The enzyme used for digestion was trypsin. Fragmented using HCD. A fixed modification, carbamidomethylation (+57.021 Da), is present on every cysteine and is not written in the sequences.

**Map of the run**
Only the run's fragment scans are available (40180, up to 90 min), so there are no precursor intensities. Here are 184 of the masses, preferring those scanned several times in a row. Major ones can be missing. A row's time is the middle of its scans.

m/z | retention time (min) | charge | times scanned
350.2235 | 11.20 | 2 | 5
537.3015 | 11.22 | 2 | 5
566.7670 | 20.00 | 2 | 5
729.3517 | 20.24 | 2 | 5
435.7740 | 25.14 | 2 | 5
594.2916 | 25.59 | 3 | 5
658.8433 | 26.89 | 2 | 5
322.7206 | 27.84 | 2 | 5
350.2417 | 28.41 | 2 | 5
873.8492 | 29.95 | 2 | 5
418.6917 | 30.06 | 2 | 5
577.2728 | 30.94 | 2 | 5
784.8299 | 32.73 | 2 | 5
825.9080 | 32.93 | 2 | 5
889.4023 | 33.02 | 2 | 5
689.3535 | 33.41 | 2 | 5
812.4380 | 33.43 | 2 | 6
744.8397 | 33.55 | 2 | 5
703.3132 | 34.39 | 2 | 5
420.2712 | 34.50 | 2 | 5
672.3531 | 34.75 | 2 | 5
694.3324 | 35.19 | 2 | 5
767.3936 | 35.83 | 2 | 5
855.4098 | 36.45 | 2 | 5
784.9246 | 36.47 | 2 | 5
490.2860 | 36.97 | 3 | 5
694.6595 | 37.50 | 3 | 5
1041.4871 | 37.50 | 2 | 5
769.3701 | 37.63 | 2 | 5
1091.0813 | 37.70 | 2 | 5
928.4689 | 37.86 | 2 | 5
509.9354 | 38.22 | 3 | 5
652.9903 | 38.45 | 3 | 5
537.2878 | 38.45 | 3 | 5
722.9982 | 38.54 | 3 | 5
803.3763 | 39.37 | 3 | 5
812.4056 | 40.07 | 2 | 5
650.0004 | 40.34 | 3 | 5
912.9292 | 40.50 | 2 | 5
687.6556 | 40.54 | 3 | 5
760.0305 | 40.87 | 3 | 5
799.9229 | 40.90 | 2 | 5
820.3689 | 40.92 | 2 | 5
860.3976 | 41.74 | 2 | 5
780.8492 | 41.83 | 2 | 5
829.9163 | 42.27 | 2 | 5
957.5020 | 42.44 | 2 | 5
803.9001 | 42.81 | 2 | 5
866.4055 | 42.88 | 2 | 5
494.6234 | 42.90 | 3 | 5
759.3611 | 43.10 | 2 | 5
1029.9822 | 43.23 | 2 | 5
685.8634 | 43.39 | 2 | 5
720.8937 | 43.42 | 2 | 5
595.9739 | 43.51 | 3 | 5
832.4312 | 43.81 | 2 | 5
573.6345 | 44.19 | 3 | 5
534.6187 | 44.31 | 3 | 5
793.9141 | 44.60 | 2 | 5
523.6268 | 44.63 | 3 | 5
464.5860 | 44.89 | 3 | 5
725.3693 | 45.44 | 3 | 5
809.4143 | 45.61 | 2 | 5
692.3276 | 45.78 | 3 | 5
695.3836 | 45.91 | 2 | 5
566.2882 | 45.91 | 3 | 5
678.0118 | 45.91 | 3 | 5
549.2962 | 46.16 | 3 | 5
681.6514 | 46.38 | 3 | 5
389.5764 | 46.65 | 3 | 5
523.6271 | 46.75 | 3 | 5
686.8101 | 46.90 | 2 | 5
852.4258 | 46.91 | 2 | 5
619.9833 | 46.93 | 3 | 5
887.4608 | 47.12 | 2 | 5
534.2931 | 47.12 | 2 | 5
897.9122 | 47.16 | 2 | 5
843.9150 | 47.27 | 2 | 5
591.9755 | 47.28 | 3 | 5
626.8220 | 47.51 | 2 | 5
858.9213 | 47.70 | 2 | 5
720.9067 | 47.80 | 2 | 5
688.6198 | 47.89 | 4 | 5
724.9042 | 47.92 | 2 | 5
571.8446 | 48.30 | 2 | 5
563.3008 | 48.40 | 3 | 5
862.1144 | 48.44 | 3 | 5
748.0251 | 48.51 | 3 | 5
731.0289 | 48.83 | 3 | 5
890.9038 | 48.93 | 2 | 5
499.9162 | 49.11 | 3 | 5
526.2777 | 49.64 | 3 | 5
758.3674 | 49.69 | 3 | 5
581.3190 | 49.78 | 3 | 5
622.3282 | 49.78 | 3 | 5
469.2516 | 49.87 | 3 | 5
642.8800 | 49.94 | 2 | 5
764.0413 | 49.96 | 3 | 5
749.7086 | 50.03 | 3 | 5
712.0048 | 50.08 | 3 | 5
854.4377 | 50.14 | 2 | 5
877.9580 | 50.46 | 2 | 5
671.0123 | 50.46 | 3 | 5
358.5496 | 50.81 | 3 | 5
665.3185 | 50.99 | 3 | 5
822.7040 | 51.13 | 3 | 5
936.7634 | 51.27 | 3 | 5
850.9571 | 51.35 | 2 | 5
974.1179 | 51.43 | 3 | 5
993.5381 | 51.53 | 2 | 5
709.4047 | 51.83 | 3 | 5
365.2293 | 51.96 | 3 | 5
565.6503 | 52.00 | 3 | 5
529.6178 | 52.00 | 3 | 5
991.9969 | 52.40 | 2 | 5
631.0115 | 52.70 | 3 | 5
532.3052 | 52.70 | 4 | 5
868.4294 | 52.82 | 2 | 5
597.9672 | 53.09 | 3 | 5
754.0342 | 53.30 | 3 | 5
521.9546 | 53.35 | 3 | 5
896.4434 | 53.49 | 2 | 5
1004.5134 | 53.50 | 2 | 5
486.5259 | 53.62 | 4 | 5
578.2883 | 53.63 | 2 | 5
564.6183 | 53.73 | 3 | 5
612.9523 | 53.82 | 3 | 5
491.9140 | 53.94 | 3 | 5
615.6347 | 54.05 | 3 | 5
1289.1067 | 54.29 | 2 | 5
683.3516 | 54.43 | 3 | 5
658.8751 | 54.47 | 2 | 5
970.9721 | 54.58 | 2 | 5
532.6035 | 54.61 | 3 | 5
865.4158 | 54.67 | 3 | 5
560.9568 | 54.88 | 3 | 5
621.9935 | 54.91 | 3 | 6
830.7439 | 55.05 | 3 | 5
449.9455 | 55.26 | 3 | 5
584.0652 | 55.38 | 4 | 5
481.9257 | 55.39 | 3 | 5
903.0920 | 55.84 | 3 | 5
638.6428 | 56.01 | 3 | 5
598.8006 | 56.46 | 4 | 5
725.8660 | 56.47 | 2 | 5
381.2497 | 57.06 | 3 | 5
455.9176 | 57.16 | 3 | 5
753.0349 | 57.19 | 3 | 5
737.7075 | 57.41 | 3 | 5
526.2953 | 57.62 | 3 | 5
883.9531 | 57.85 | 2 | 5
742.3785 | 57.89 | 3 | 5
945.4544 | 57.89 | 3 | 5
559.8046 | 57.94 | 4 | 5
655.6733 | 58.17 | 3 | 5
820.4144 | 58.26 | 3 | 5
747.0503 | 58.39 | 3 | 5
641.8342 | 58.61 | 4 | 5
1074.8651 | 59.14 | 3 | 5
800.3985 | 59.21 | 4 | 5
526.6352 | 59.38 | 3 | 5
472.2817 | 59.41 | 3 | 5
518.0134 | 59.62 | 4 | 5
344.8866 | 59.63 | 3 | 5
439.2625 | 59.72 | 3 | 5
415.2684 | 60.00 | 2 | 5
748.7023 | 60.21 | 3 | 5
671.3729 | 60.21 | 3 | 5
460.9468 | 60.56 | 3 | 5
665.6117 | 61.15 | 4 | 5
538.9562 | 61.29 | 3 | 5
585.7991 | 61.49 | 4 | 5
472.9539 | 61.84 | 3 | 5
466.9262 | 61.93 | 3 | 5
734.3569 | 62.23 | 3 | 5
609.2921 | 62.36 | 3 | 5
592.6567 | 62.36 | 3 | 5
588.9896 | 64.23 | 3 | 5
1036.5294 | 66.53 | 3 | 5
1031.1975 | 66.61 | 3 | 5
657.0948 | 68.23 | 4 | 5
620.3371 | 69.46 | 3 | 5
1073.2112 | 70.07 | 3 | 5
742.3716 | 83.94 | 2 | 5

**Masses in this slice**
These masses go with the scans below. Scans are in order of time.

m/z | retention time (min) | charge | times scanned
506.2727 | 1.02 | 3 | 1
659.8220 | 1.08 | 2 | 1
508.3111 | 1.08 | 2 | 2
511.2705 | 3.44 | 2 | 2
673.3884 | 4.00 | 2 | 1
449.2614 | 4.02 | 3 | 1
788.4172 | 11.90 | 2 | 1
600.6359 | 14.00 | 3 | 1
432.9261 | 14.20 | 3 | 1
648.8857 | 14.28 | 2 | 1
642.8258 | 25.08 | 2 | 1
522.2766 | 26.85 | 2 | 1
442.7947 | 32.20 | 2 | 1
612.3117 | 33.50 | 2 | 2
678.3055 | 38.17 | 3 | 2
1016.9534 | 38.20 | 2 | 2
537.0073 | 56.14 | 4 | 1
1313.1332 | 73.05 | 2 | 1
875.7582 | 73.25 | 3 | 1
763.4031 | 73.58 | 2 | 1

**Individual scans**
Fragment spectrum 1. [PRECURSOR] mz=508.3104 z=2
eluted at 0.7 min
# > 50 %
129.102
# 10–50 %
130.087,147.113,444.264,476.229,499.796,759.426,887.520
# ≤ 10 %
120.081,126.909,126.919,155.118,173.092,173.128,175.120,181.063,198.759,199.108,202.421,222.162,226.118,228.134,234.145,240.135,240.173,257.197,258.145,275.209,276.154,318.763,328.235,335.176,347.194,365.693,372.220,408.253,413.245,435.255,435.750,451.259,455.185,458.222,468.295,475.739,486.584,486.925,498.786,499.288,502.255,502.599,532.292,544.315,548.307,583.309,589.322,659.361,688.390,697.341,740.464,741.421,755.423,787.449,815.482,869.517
First choice: KKAVIEAEK
Probability correct: 99%
Runners-up: n/a
Identified fragments: 129.102 is y1-H2O, 759.426 is y7, 887.520 is y8, 147.113 is y1, 499.796 is prec-NH3^2, 130.087 is y1-NH3, 444.264 is y8^2, 476.229 is y4, 688.390 is y6, 589.322 is y5, 869.517 is b8, 257.197 is b2, 347.194 is y3, 741.421 is y7-H2O, 740.464 is b7, 258.145 is y2-H2O, 240.173 is b2-NH3, 435.750 is y8-NH3^2, 276.154 is y2, 435.255 is b8^2, 458.222 is y4-H2O, 328.235 is b3

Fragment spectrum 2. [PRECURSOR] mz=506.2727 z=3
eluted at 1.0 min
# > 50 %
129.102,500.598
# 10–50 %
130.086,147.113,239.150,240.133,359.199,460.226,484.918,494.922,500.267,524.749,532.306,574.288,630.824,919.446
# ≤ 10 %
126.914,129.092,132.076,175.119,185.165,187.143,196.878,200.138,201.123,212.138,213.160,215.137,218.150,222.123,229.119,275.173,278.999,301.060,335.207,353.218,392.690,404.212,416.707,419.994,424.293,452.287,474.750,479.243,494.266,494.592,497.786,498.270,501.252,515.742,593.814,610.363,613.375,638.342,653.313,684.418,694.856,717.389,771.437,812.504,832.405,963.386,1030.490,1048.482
First choice: QKLVESDGQKEGAK
Probability correct: 99%
Runners-up: n/a
Identified fragments: 129.102 is y1-H2O, 500.598 is prec-NH3^3, 500.267 is prec-H2O^3, 630.824 is y12^2, 359.199 is y7^2, 240.133 is b2-NH3, 147.113 is y1, 130.086 is y1-NH3, 239.150 is b2-H2O, 574.288 is y11^2, 532.306 is y5, 460.226 is y9^2, 524.749 is y10^2, 919.446 is y9, 185.165 is int. LV-CO, 353.218 is b3-NH3, 515.742 is y10-H2O^2, 717.389 is y7, 1048.482 is y10, 275.173 is y3, 213.160 is int. LV, 404.212 is y4, 201.123 is y2-NH3, 452.287 is b4-NH3, 832.405 is y8, 200.138 is y2-H2O, 229.119 is int. VE, 416.707 is y8^2, 1030.490 is y10-H2O, 218.150 is y2

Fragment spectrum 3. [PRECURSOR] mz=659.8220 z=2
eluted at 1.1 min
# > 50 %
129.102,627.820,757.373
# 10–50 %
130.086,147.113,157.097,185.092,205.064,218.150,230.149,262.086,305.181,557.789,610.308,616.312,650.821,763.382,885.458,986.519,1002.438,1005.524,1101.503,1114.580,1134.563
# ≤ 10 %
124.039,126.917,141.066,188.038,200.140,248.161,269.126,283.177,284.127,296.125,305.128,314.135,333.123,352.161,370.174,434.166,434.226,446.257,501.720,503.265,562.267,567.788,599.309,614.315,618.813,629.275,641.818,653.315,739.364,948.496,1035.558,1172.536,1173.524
First choice: GM[+15.9949]GATKPPEEGTK
Probability correct: 99%
Runners-up: n/a
Identified fragments: 627.820 is prec-CH4SO^2, 757.373 is y7, 129.102 is y1-H2O, 147.113 is y1, 650.821 is prec-H2O^2, 986.519 is y9, 1114.580 is y11, 230.149 is y2-H2O, 262.086 is b3, 557.789 is y11^2, 205.064 is b2, 305.181 is y3, 130.086 is y1-NH3, 1172.536 is b12, 370.174 is b8-NH3^2, 739.364 is y7-H2O, 333.123 is b4, 434.226 is y4, 305.128 is a4, 562.267 is b6, 248.161 is y2, 434.166 is b5, 141.066 is b2-CH4SO, 269.126 is b4-CH4SO

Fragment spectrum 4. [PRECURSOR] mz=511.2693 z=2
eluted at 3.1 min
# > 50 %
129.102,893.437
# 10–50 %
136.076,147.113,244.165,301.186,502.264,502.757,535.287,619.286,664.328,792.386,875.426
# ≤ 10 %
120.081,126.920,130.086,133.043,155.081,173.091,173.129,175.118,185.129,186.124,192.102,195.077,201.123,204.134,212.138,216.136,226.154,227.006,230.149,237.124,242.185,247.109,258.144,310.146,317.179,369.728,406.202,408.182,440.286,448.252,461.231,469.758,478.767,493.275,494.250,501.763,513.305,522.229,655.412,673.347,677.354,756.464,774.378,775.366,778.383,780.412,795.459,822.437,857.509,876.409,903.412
First choice: KTQESFGPK
Probability correct: 99%
Runners-up: n/a
Identified fragments: 129.102 is y1-H2O, 893.437 is y8, 792.386 is y7, 502.757 is prec-NH3^2, 244.165 is y2, 147.113 is y1, 502.264 is prec-H2O^2, 664.328 is y6, 301.186 is y3, 875.426 is b8, 535.287 is y5, 775.366 is y7-NH3, 130.086 is y1-NH3, 230.149 is b2, 226.154 is y2-H2O, 876.409 is y8-NH3, 448.252 is y4, 120.081 is imm F, 155.081 is int. GP, 212.138 is b2-H2O, 774.378 is y7-H2O

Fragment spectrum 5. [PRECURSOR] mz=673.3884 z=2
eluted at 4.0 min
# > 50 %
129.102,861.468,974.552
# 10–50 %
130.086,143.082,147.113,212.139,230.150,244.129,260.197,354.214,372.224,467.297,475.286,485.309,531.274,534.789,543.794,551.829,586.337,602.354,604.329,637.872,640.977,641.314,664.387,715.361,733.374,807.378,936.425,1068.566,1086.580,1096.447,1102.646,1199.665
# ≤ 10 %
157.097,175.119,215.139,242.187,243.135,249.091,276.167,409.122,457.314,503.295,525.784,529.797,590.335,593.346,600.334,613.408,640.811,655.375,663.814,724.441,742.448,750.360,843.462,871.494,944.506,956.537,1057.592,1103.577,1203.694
First choice: AATKLKEEGSAIK
Probability correct: 99%
Runners-up: n/a
Identified fragments: 129.102 is y1-H2O, 974.552 is y9, 861.468 is y8, 664.387 is prec-H2O^2, 147.113 is y1, 602.354 is y11^2, 230.150 is int. TK, 733.374 is y7, 1086.580 is b11, 485.309 is b5, 1199.665 is b12, 130.086 is y1-NH3, 551.829 is y10^2, 260.197 is y2, 604.329 is y6, 475.286 is y5, 715.361 is y7-H2O, 354.214 is b4-H2O, 1102.646 is y10, 467.297 is b5-H2O, 637.872 is y12^2, 143.082 is b2, 543.794 is b11^2, 212.139 is int. TK-H2O, 372.224 is b4, 244.129 is b3, 534.789 is b11-H2O^2, 1068.566 is b11-H2O, 956.537 is y9-H2O, 871.494 is b8, 1203.694 is y11, 843.462 is y8-H2O, 593.346 is y11-H2O^2, 242.187 is y2-H2O, 457.314 is a5, 600.334 is b12^2, 724.441 is b7-H2O, 742.448 is b7, 613.408 is b6

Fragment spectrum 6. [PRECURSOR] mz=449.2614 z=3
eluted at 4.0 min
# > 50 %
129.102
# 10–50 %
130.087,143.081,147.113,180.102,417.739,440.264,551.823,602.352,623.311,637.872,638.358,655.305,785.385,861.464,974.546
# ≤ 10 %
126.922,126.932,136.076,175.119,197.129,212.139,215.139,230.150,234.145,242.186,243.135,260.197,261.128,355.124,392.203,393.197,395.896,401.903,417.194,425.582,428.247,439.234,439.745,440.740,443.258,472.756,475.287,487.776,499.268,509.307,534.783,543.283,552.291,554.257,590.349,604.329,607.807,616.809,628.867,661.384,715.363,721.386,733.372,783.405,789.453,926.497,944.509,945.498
Same neutral mass as scan 5, at another charge and at about the same time. Shared peaks include that scan's y5, y6, y7, y8, y9, y10^2, y11^2 and y12^2.
First choice: AATKLKEEGSAIK
Probability correct: 99%
Runners-up: n/a
Identified fragments: 129.102 is y1-H2O, 147.113 is y1, 602.352 is y11^2, 130.087 is y1-NH3, 143.081 is b2, 637.872 is y12^2, 551.823 is y10^2, 974.546 is y9, 861.464 is y8, 443.258 is prec-H2O^3, 733.372 is y7, 242.186 is y2-H2O, 475.287 is y5, 401.903 is y11^3, 425.582 is y12^3, 604.329 is y6, 487.776 is y9^2, 715.363 is y7-H2O, 534.783 is b11-H2O^2, 260.197 is y2, 628.867 is y12-H2O^2, 499.268 is b10-H2O^2

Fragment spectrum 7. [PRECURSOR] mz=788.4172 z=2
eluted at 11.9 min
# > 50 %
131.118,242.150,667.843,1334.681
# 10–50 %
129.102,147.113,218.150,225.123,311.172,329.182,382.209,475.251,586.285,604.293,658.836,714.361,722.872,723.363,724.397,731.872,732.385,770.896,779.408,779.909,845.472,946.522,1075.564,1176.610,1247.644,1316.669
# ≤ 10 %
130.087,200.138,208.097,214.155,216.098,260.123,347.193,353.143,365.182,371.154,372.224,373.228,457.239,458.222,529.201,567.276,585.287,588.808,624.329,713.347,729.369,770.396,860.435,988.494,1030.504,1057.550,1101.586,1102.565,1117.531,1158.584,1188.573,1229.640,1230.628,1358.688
First choice: LQSATETLKEQEAK
Probability correct: 99%
Runners-up: n/a
Identified fragments: 1334.681 is y12, 242.150 is b2, 667.843 is y12^2, 1176.610 is y10, 732.385 is y6, 218.150 is y2, 946.522 is y8, 225.123 is b2-NH3, 329.182 is b3, 723.363 is y13-NH3^2, 604.293 is y5, 1247.644 is y11, 1075.564 is y9, 779.909 is prec-H2O^2 M+1, 129.102 is y1-H2O, 779.408 is prec-H2O^2, 147.113 is y1, 845.472 is y7, 658.836 is y12-H2O^2, 731.872 is y13^2, 1316.669 is y12-H2O, 311.172 is b3-H2O, 586.285 is y5-H2O, 722.872 is y13-H2O^2, 475.251 is y4, 382.209 is b4-H2O, 130.087 is y1-NH3, 1358.688 is b12, 624.329 is y11^2, 216.098 is int. QS, 588.808 is y10^2, 1101.586 is b10, 347.193 is y3, 1229.640 is b11, 214.155 is a2, 713.347 is b7-H2O, 1057.550 is y9-H2O, 1230.628 is y11-NH3, 260.123 is int. SAT, 458.222 is y4-NH3, 457.239 is y4-H2O, 200.138 is y2-H2O

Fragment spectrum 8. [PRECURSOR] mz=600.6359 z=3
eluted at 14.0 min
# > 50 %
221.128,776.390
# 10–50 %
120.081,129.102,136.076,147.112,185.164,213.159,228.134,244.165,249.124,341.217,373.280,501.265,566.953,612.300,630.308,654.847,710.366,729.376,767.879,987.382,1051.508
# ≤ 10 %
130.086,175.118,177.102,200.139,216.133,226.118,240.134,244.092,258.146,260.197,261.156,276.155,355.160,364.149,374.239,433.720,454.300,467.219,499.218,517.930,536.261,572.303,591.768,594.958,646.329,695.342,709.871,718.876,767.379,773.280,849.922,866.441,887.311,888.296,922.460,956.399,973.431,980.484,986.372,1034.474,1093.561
First choice: TFDQSKLNHVEPQEK
Probability correct: 99%
Runners-up: n/a
Identified fragments: 221.128 is a2, 776.390 is y13^2, 501.265 is y4, 129.102 is y1-H2O, 228.134 is int. LN, 249.124 is b2, 120.081 is imm F, 147.112 is y1, 710.366 is y12-NH3^2, 654.847 is y11^2, 630.308 is y5, 566.953 is y14^3, 767.879 is y13-NH3^2, 729.376 is y6, 612.300 is y5-H2O, 718.876 is y12^2, 594.958 is prec-NH3^3, 258.146 is y2-H2O, 226.118 is int. PQ, 130.086 is y1-NH3, 355.160 is int. EPQ, 980.484 is y8, 517.930 is y13^3, 866.441 is y7, 709.871 is y12-H2O^2, 1093.561 is y9, 364.149 is b3, 536.261 is b9^2, 244.092 is int. DQ, 433.720 is y7^2, 276.155 is y2, 216.133 is int. SK, 849.922 is y14^2, 200.139 is int. LN-CO, 646.329 is y11-NH3^2, 767.379 is y13-H2O^2

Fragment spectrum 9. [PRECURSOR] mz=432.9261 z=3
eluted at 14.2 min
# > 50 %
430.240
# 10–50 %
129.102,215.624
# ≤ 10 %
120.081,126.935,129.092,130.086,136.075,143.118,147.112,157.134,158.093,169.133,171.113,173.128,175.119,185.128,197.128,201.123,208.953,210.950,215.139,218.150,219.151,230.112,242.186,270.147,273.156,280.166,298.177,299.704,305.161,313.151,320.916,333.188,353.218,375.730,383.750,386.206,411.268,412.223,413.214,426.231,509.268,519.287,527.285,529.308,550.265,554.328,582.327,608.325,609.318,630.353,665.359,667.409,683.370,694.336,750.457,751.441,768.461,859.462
First choice: IKPVTQTVPGTR
Probability correct: 99%
Runners-up: n/a
Identified fragments: 430.240 is y4, 215.624 is y4^2, 175.119 is y1, 768.461 is b7, 413.214 is y4-NH3, 750.457 is b7-H2O, 169.133 is int. PV-CO, 630.353 is y6, 333.188 is y3, 242.186 is b2, 197.128 is int. PV, 375.730 is b7-H2O^2, 529.308 is y5, 298.177 is int. PVT, 859.462 is y8, 426.231 is int. PVTQ, 173.128 is int. VT-CO, 158.093 is y1-NH3, 527.285 is int. PVTQT, 230.112 is int. TQ, 201.123 is int. VT, 280.166 is int. PVT-H2O, 519.287 is y10-H2O^2, 667.409 is b6

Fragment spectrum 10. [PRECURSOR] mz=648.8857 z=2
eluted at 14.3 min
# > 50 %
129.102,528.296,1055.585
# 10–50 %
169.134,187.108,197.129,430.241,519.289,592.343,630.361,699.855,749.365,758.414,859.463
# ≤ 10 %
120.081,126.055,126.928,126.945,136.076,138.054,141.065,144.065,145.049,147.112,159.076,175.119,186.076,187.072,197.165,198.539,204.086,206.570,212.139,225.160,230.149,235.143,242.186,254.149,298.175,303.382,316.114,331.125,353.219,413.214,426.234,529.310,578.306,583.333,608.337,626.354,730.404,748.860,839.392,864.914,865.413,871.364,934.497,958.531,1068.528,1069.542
The same neutral mass as scan 9, at another charge and at about the same time. The peaks in common include scan 9's b2, y1, y4, y5, y6 and y8.
First choice: IKPVTQTVPGTR
Probability correct: 99%
Runners-up: n/a
Identified fragments: 1055.585 is y10, 528.296 is y10^2, 859.463 is y8, 430.241 is y4, 592.343 is y11^2, 169.134 is int. PV-CO, 197.129 is int. PV, 519.289 is y10-H2O^2, 630.361 is y6, 758.414 is y7, 242.186 is b2, 958.531 is y9, 529.310 is y5, 175.119 is y1, 298.175 is int. PVT, 426.234 is int. PVTQ, 626.354 is int. PVTQTV, 413.214 is y4-NH3, 159.076 is int. GT, 254.149 is int. VPG, 583.333 is y11-H2O^2, 225.160 is b2-NH3, 141.065 is int. GT-H2O

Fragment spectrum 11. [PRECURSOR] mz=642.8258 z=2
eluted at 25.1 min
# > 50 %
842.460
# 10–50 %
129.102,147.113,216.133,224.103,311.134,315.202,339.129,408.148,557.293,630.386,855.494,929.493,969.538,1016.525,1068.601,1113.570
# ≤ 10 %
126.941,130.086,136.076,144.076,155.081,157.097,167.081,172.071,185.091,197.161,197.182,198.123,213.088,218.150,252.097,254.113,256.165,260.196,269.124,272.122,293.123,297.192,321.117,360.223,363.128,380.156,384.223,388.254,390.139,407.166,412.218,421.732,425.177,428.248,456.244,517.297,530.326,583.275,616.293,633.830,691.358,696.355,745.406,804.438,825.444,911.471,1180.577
First choice: NGPSSPDLEQLK
Probability correct: 99%
Runners-up: n/a
Identified fragments: 842.460 is y7, 129.102 is y1-H2O, 929.493 is y8, 1016.525 is y9, 557.293 is y10^2, 147.113 is y1, 630.386 is y5, 339.129 is b4-NH3, 1113.570 is y10, 172.071 is b2, 254.113 is int. PSS-H2O, 421.732 is y7^2, 252.097 is b3-NH3, 456.244 is y8-H2O^2, 388.254 is y3, 269.124 is b3, 517.297 is y4, 745.406 is y6, 185.091 is int. PS, 696.355 is int. PDLEQL, 155.081 is int. GP, 144.076 is a2, 130.086 is y1-NH3, 167.081 is int. PS-H2O, 583.275 is int. PDLEQ, 260.196 is y2, 272.122 is int. PSS, 157.097 is int. PS-CO, 213.088 is int. PD, 425.177 is b5-H2O

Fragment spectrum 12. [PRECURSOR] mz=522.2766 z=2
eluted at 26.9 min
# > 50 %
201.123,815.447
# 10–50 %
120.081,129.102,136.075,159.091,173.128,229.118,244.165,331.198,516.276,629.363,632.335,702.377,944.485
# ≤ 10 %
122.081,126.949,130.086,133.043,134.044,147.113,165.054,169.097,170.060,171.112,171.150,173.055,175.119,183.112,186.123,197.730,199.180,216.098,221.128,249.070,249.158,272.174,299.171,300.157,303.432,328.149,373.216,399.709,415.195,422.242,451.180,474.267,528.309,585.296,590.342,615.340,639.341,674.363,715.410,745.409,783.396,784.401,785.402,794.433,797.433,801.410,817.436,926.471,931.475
First choice: VEWLGQSPK
Probability correct: 90%
Runners-up: n/a
Identified fragments: 201.123 is a2, 815.447 is y7, 229.118 is b2, 516.276 is y5, 159.091 is imm W, 629.363 is y6, 244.165 is y2, 331.198 is y3, 944.485 is y8, 129.102 is y1-H2O, 399.709 is y7-NH3^2, 147.113 is y1, 171.112 is int. LG, 415.195 is b3, 221.128 is y4-H2O^2, 216.098 is int. QS, 130.086 is y1-NH3, 926.471 is y8-H2O, 299.171 is int. LGQ, 585.296 is b5, 797.433 is y7-H2O

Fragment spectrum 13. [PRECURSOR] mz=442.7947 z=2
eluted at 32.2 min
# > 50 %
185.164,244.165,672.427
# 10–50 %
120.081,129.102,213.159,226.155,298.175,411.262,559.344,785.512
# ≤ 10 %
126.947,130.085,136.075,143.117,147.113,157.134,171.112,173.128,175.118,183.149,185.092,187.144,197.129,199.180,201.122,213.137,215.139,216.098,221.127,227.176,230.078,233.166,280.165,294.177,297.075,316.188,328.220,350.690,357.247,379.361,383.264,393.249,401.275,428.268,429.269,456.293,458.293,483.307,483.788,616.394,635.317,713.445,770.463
First choice: VLITTLPK
Probability correct: 99%
Runners-up: n/a
Identified fragments: 185.164 is a2, 672.427 is y6, 244.165 is y2, 213.159 is b2, 559.344 is y5, 785.512 is y7, 298.175 is int. ITT-H2O, 129.102 is y1-H2O, 226.155 is y2-H2O, 199.180 is int. LI-CO, 147.113 is y1, 458.293 is y4, 316.188 is int. ITT, 357.247 is y3, 215.139 is int. IT, 429.269 is int. LITT, 187.144 is int. IT-CO, 130.085 is y1-NH3, 328.220 is int. LIT, 227.176 is int. LI, 197.129 is int. IT-H2O

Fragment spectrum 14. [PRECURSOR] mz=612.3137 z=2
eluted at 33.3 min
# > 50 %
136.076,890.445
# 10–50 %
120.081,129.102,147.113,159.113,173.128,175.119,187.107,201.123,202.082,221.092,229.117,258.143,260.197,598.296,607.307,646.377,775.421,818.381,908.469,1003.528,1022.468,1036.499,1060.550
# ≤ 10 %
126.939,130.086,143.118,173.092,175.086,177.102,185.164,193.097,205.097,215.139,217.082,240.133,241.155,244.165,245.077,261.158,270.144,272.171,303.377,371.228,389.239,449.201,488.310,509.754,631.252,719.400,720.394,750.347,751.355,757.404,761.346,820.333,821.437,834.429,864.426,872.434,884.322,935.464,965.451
First choice: YGIDEGTVELK
Probability correct: 99%
Runners-up: n/a
Identified fragments: 136.076 is imm Y, 890.445 is y8, 173.128 is int. TV-CO, 221.092 is b2, 1060.550 is y10, 646.377 is y6, 775.421 is y7, 201.123 is int. TV, 129.102 is y1-H2O, 1003.528 is y9, 260.197 is y2, 147.113 is y1, 258.143 is int. GTV, 229.117 is int. ID, 389.239 is y3, 193.097 is a2, 371.228 is y3-H2O, 130.086 is y1-NH3, 449.201 is b4, 872.434 is y8-H2O, 757.404 is y7-H2O, 245.077 is int. DE, 488.310 is y4, 217.082 is int. DE-CO, 240.133 is int. GTV-H2O

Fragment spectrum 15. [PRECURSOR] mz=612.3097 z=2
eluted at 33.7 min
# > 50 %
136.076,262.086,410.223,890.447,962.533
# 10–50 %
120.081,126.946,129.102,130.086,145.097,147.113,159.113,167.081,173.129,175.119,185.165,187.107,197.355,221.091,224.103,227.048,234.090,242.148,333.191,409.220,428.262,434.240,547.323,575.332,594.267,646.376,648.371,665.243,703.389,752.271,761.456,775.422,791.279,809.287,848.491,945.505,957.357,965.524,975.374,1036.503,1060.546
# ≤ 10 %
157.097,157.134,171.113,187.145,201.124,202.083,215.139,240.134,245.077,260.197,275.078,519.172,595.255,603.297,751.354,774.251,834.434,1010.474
Same precursor as scan 14 and at about the same time. The peaks in common include that scan's b2, y1, y2, y6, y7, y8 and y10.
First choice: YGIDEGTVELK
Probability correct: 99%
Runners-up: n/a
Identified fragments: 136.076 is imm Y, 890.447 is y8, 147.113 is y1, 129.102 is y1-H2O, 646.376 is y6, 1060.546 is y10, 221.091 is b2, 775.422 is y7, 130.086 is y1-NH3, 260.197 is y2, 603.297 is prec-H2O^2

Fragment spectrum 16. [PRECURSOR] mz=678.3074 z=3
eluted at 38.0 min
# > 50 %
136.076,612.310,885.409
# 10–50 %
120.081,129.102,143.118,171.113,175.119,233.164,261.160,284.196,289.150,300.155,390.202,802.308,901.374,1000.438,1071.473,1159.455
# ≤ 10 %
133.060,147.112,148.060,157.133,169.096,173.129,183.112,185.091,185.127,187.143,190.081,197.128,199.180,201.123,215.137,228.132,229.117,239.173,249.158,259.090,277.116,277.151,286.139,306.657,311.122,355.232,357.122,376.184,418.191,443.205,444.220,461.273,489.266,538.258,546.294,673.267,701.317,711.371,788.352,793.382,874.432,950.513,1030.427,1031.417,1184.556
First choice: AE[+14.0157]AEEEEVEEYVPAPGDR
Probability correct: 75%
Runners-up: another sequence or form 25%
Identified fragments: 612.310 is y6, 136.076 is imm Y, 802.308 is b7, 175.119 is y1, 1159.455 is b10, 901.374 is b8, 444.220 is y4, 1030.427 is b9, 711.371 is y7, 306.657 is y6^2, 673.267 is b6, 286.139 is b3, 874.432 is y8

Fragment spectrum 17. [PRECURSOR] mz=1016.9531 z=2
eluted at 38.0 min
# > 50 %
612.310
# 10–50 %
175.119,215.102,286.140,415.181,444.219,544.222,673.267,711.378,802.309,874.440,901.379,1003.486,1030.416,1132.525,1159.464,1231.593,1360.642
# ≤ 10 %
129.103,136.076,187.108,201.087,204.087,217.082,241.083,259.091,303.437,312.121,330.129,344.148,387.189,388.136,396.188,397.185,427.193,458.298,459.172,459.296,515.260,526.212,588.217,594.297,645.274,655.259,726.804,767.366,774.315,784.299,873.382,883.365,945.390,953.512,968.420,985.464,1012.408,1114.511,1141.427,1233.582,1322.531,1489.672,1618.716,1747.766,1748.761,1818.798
First choice: AE[+14.0157]AEEEEVEEYVPAPGDR
Probability correct: 85%
Runners-up: another sequence or form 15%
Identified fragments: 612.310 is y6, 802.309 is b7, 1132.525 is y10, 444.219 is y4, 711.378 is y7, 1159.464 is b10, 1231.593 is y11, 901.379 is b8, 673.267 is b6, 874.440 is y8, 1003.486 is y9, 544.222 is b5, 215.102 is b2, 1030.416 is b9, 175.119 is y1, 286.140 is b3, 415.181 is b4, 1360.642 is y12, 1489.672 is y13, 1618.716 is y14, 1322.531 is b11, 259.091 is int. EE, 201.087 is int. AE, 515.260 is y5, 330.129 is int. AEE, 187.108 is a2, 784.299 is b7-H2O, 459.172 is int. AEEE, 136.076 is imm Y, 774.315 is a7, 1114.511 is y10-H2O, 388.136 is int. EEE, 1748.761 is y15 M+1, 655.259 is b6-H2O, 1818.798 is y16, 241.083 is int. EE-H2O, 873.382 is a8, 526.212 is b5-H2O, 427.193 is y4-NH3, 985.464 is y9-H2O, 387.189 is a4, 344.148 is int. E[+14.0157]AE, 883.365 is b8-H2O, 312.121 is int. AEE-H2O, 1747.766 is y15, 594.297 is y6-H2O, 645.274 is a6, 1012.408 is b9-H2O

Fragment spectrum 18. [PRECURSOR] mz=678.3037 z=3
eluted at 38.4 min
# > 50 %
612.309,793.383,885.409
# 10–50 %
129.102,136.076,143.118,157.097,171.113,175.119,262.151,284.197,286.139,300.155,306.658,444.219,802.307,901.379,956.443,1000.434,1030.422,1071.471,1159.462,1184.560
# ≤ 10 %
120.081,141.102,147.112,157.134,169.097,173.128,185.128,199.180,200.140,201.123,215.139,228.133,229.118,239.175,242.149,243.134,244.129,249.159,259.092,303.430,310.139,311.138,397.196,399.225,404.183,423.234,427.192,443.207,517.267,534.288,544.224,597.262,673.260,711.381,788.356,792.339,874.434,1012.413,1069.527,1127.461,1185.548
The same neutral mass as scan 17, in a different charge state and at about the same time. Recurring here: scan 17's b8, b9, b10, y1, y4, y6, y7 and y8.
First choice: AE[+14.0157]AEEEEVEEYVPAPGDR
Probability correct: 80%
Runners-up: another sequence or form 20%
Identified fragments: 612.309 is y6, 136.076 is imm Y, 802.307 is b7, 1159.462 is b10, 286.139 is b3, 901.379 is b8, 175.119 is y1, 1030.422 is b9, 444.219 is y4, 306.658 is y6^2, 711.381 is y7, 673.260 is b6, 427.192 is y4-NH3, 874.434 is y8, 544.224 is b5, 1012.413 is b9-H2O

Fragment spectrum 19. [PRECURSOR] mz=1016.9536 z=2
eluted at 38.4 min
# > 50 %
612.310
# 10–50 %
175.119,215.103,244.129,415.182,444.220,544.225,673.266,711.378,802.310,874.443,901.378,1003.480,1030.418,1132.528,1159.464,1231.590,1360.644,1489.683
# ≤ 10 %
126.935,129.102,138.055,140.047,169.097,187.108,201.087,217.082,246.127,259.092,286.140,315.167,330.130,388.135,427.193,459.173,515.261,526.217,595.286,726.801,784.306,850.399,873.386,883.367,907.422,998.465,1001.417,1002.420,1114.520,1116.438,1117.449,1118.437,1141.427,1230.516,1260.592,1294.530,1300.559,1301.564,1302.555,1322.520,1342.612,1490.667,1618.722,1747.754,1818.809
The same precursor as scan 17 and at about the same time. The peaks in common include that scan's y9, y10, y11, y12, y13, y14, y15 and y16.
First choice: AE[+14.0157]AEEEEVEEYVPAPGDR
Probability correct: 90%
Runners-up: n/a
Identified fragments: 612.310 is y6, 802.310 is b7, 1132.528 is y10, 444.220 is y4, 901.378 is b8, 711.378 is y7, 1231.590 is y11, 874.443 is y8, 1159.464 is b10, 1003.480 is y9, 673.266 is b6, 1360.644 is y12, 1030.418 is b9, 175.119 is y1, 415.182 is b4, 544.225 is b5, 215.103 is b2, 1489.683 is y13, 286.140 is b3, 1618.722 is y14, 1322.520 is b11, 1002.420 is a9, 259.092 is int. EE, 1818.809 is y16, 515.261 is y5, 330.130 is int. AEE, 388.135 is int. EEE, 201.087 is int. AE, 1747.754 is y15, 784.306 is b7-H2O, 427.193 is y4-NH3, 1114.520 is y10-H2O, 187.108 is a2, 169.097 is int. PA, 526.217 is b5-H2O, 459.173 is int. AEEE, 883.367 is b8-H2O, 873.386 is a8, 1294.530 is a11, 595.286 is y6-NH3

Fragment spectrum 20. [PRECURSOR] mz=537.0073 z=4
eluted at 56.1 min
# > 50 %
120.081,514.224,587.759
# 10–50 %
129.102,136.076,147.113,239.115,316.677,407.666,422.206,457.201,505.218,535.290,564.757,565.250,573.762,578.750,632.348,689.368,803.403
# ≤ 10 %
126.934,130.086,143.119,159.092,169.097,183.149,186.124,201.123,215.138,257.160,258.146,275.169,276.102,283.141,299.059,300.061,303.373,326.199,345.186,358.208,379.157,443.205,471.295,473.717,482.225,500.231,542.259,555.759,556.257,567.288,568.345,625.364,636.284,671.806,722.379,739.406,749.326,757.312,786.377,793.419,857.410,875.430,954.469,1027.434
First choice: HTSM[+15.9949]FHGVNFPANGPIM[+15.9949]QK
Probability correct: 99%
Runners-up: n/a
Identified fragments: 514.224 is b9^2, 587.759 is b10^2, 120.081 is imm F, 505.218 is b14^3, 129.102 is y1-H2O, 632.348 is y5, 422.206 is y3, 689.368 is y6, 316.677 is y5^2, 803.403 is y7, 578.750 is b10-H2O^2, 407.666 is b7^2, 457.201 is b8^2, 239.115 is b2, 147.113 is y1, 535.290 is y4, 358.208 is y3-CH4SO, 786.377 is y7-NH3, 625.364 is y6-CH4SO, 671.806 is b12^2, 568.345 is y5-CH4SO, 857.410 is y8-NH3, 739.406 is y7-CH4SO, 130.086 is y1-NH3, 258.146 is y2-NH3, 275.169 is y2, 169.097 is int. PA, 283.141 is int. PAN, 757.312 is b6, 345.186 is y6^2, 954.469 is y9-NH3, 636.284 is b11^2, 379.157 is b6^2, 471.295 is y4-CH4SO, 257.160 is y2-H2O, 1027.434 is b9, 276.102 is int. M[+15.9949]Q

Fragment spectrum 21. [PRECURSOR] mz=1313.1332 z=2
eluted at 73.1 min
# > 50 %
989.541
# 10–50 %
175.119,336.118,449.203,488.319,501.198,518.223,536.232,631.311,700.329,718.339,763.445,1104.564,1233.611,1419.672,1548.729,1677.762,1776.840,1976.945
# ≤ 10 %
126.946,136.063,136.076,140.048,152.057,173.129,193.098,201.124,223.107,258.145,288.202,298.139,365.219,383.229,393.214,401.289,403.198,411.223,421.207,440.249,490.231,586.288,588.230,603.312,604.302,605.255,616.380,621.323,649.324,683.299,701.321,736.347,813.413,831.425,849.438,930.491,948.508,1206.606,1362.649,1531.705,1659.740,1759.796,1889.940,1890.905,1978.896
First choice: SLGYDLSIVEEGEEDPEFQSILR
Probability correct: 99%
Runners-up: n/a
Identified fragments: 989.541 is y8, 1419.672 is y12, 1776.840 is y15, 1677.762 is y14, 1548.729 is y13, 718.339 is b7-H2O, 1104.564 is y9, 518.223 is b5-H2O, 488.319 is y4, 536.232 is b5, 1233.611 is y10, 1976.945 is y17, 336.118 is int. GYD, 763.445 is y6, 449.203 is int. LGYD, 631.311 is b6-H2O, 175.119 is y1, 616.380 is y5, 1362.649 is y11, 288.202 is y2, 136.076 is imm Y, 649.324 is b6, 1889.940 is y16, 201.124 is b2, 831.425 is b8-H2O, 736.347 is b7, 173.129 is a2, 258.145 is b3, 1659.740 is y14-H2O, 849.438 is b8, 421.207 is b4, 621.323 is a6, 930.491 is b9-H2O, 393.214 is a4, 401.289 is y3, 1759.796 is y15-NH3, 948.508 is b9, 403.198 is b4-H2O, 1531.705 is y13-NH3, 1206.606 is b11

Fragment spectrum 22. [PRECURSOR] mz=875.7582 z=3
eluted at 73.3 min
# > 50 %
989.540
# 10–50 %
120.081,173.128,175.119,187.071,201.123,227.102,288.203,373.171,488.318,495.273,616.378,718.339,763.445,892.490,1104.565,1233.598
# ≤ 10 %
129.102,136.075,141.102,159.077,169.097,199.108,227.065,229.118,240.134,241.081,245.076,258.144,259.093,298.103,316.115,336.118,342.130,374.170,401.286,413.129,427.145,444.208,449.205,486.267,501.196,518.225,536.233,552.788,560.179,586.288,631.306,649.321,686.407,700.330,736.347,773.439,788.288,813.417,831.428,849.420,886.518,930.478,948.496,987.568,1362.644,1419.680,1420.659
Same neutral mass as scan 21, in a different charge state and at about the same time. Recurring here: scan 21's y4, y5, y6, y8, y9, y10, y11 and y12.
First choice: SLGYDLSIVEEGEEDPEFQSILR
Probability correct: 99%
Runners-up: n/a
Identified fragments: 989.540 is y8, 495.273 is y8^2, 763.445 is y6, 173.128 is a2, 488.318 is y4, 616.378 is y5, 1104.565 is y9, 227.102 is int. PE, 201.123 is b2, 187.071 is int. EG, 288.203 is y2, 892.490 is y7, 175.119 is y1, 1233.598 is y10, 120.081 is imm F, 718.339 is b7-H2O, 631.306 is b6-H2O, 240.134 is b3-H2O, 136.075 is imm Y, 316.115 is int. EEG, 199.108 is int. PE-CO, 1419.680 is y12, 831.428 is b8-H2O, 229.118 is int. DL, 518.225 is b5-H2O, 241.081 is int. EE-H2O, 298.103 is int. EEG-H2O, 336.118 is int. GYD, 536.233 is b5, 649.321 is b6, 259.093 is int. EE, 449.205 is int. LGYD, 401.286 is y3, 258.144 is b3, 930.478 is b9-H2O, 1362.644 is y11, 374.170 is int. PEF, 486.267 is y8-H2O^2, 342.130 is int. EDP, 245.076 is int. ED, 159.077 is int. EG-CO, 948.496 is b9, 736.347 is b7, 227.065 is int. ED-H2O, 552.788 is y9^2

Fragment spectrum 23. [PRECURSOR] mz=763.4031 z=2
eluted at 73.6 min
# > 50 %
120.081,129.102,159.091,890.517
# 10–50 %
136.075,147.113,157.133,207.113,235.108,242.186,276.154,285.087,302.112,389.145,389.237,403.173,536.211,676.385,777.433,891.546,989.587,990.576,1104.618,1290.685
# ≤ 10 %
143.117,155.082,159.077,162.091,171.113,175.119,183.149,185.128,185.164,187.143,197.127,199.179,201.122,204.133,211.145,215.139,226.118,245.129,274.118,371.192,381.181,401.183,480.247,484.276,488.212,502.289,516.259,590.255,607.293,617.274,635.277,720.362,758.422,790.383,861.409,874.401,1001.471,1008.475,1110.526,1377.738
First choice: FSWDVITSSILKE picked at isotope +1
Probability correct: 99%
Runners-up: n/a
Identified fragments: 120.081 is imm F, 159.091 is imm W, 890.517 is y8, 777.433 is y7, 276.154 is y2, 1104.618 is y10, 207.113 is a2, 302.112 is int. WD, 989.587 is y9, 235.108 is b2, 536.211 is b4, 242.186 is int. LK, 389.145 is int. SWD, 389.237 is y3, 1290.685 is y11, 403.173 is b3-H2O, 676.385 is y6, 201.122 is int. SI, 401.183 is int. WDV, 274.118 is int. SW, 1377.738 is b12, 215.139 is int. IT, 187.143 is int. IT-CO, 488.212 is int. SWDV, 635.277 is b5, 617.274 is b5-H2O, 197.127 is int. IT-H2O

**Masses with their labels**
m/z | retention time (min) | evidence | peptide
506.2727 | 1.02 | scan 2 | QKLVESDGQKEGAK
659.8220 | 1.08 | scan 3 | GM[+15.9949]GATKPPEEGTK
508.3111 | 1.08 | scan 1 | KKAVIEAEK
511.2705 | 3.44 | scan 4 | KTQESFGPK
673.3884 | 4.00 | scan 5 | AATKLKEEGSAIK
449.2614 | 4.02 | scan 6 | AATKLKEEGSAIK
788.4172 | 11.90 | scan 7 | LQSATETLKEQEAK
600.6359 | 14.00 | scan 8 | TFDQSKLNHVEPQEK
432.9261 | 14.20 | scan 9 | IKPVTQTVPGTR
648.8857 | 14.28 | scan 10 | IKPVTQTVPGTR
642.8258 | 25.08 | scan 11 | NGPSSPDLEQLK
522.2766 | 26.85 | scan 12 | VEWLGQSPK
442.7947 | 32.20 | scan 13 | VLITTLPK
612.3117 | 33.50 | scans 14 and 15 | YGIDEGTVELK
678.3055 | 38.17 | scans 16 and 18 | AE[+14.0157]AEEEEVEEYVPAPGDR (uncertain)
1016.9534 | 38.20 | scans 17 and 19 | AE[+14.0157]AEEEEVEEYVPAPGDR
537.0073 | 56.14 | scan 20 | HTSM[+15.9949]FHGVNFPANGPIM[+15.9949]QK
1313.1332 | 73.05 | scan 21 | SLGYDLSIVEEGEEDPEFQSILR
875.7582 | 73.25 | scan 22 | SLGYDLSIVEEGEEDPEFQSILR
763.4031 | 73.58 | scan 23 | FSWDVITSSILKE picked at isotope +1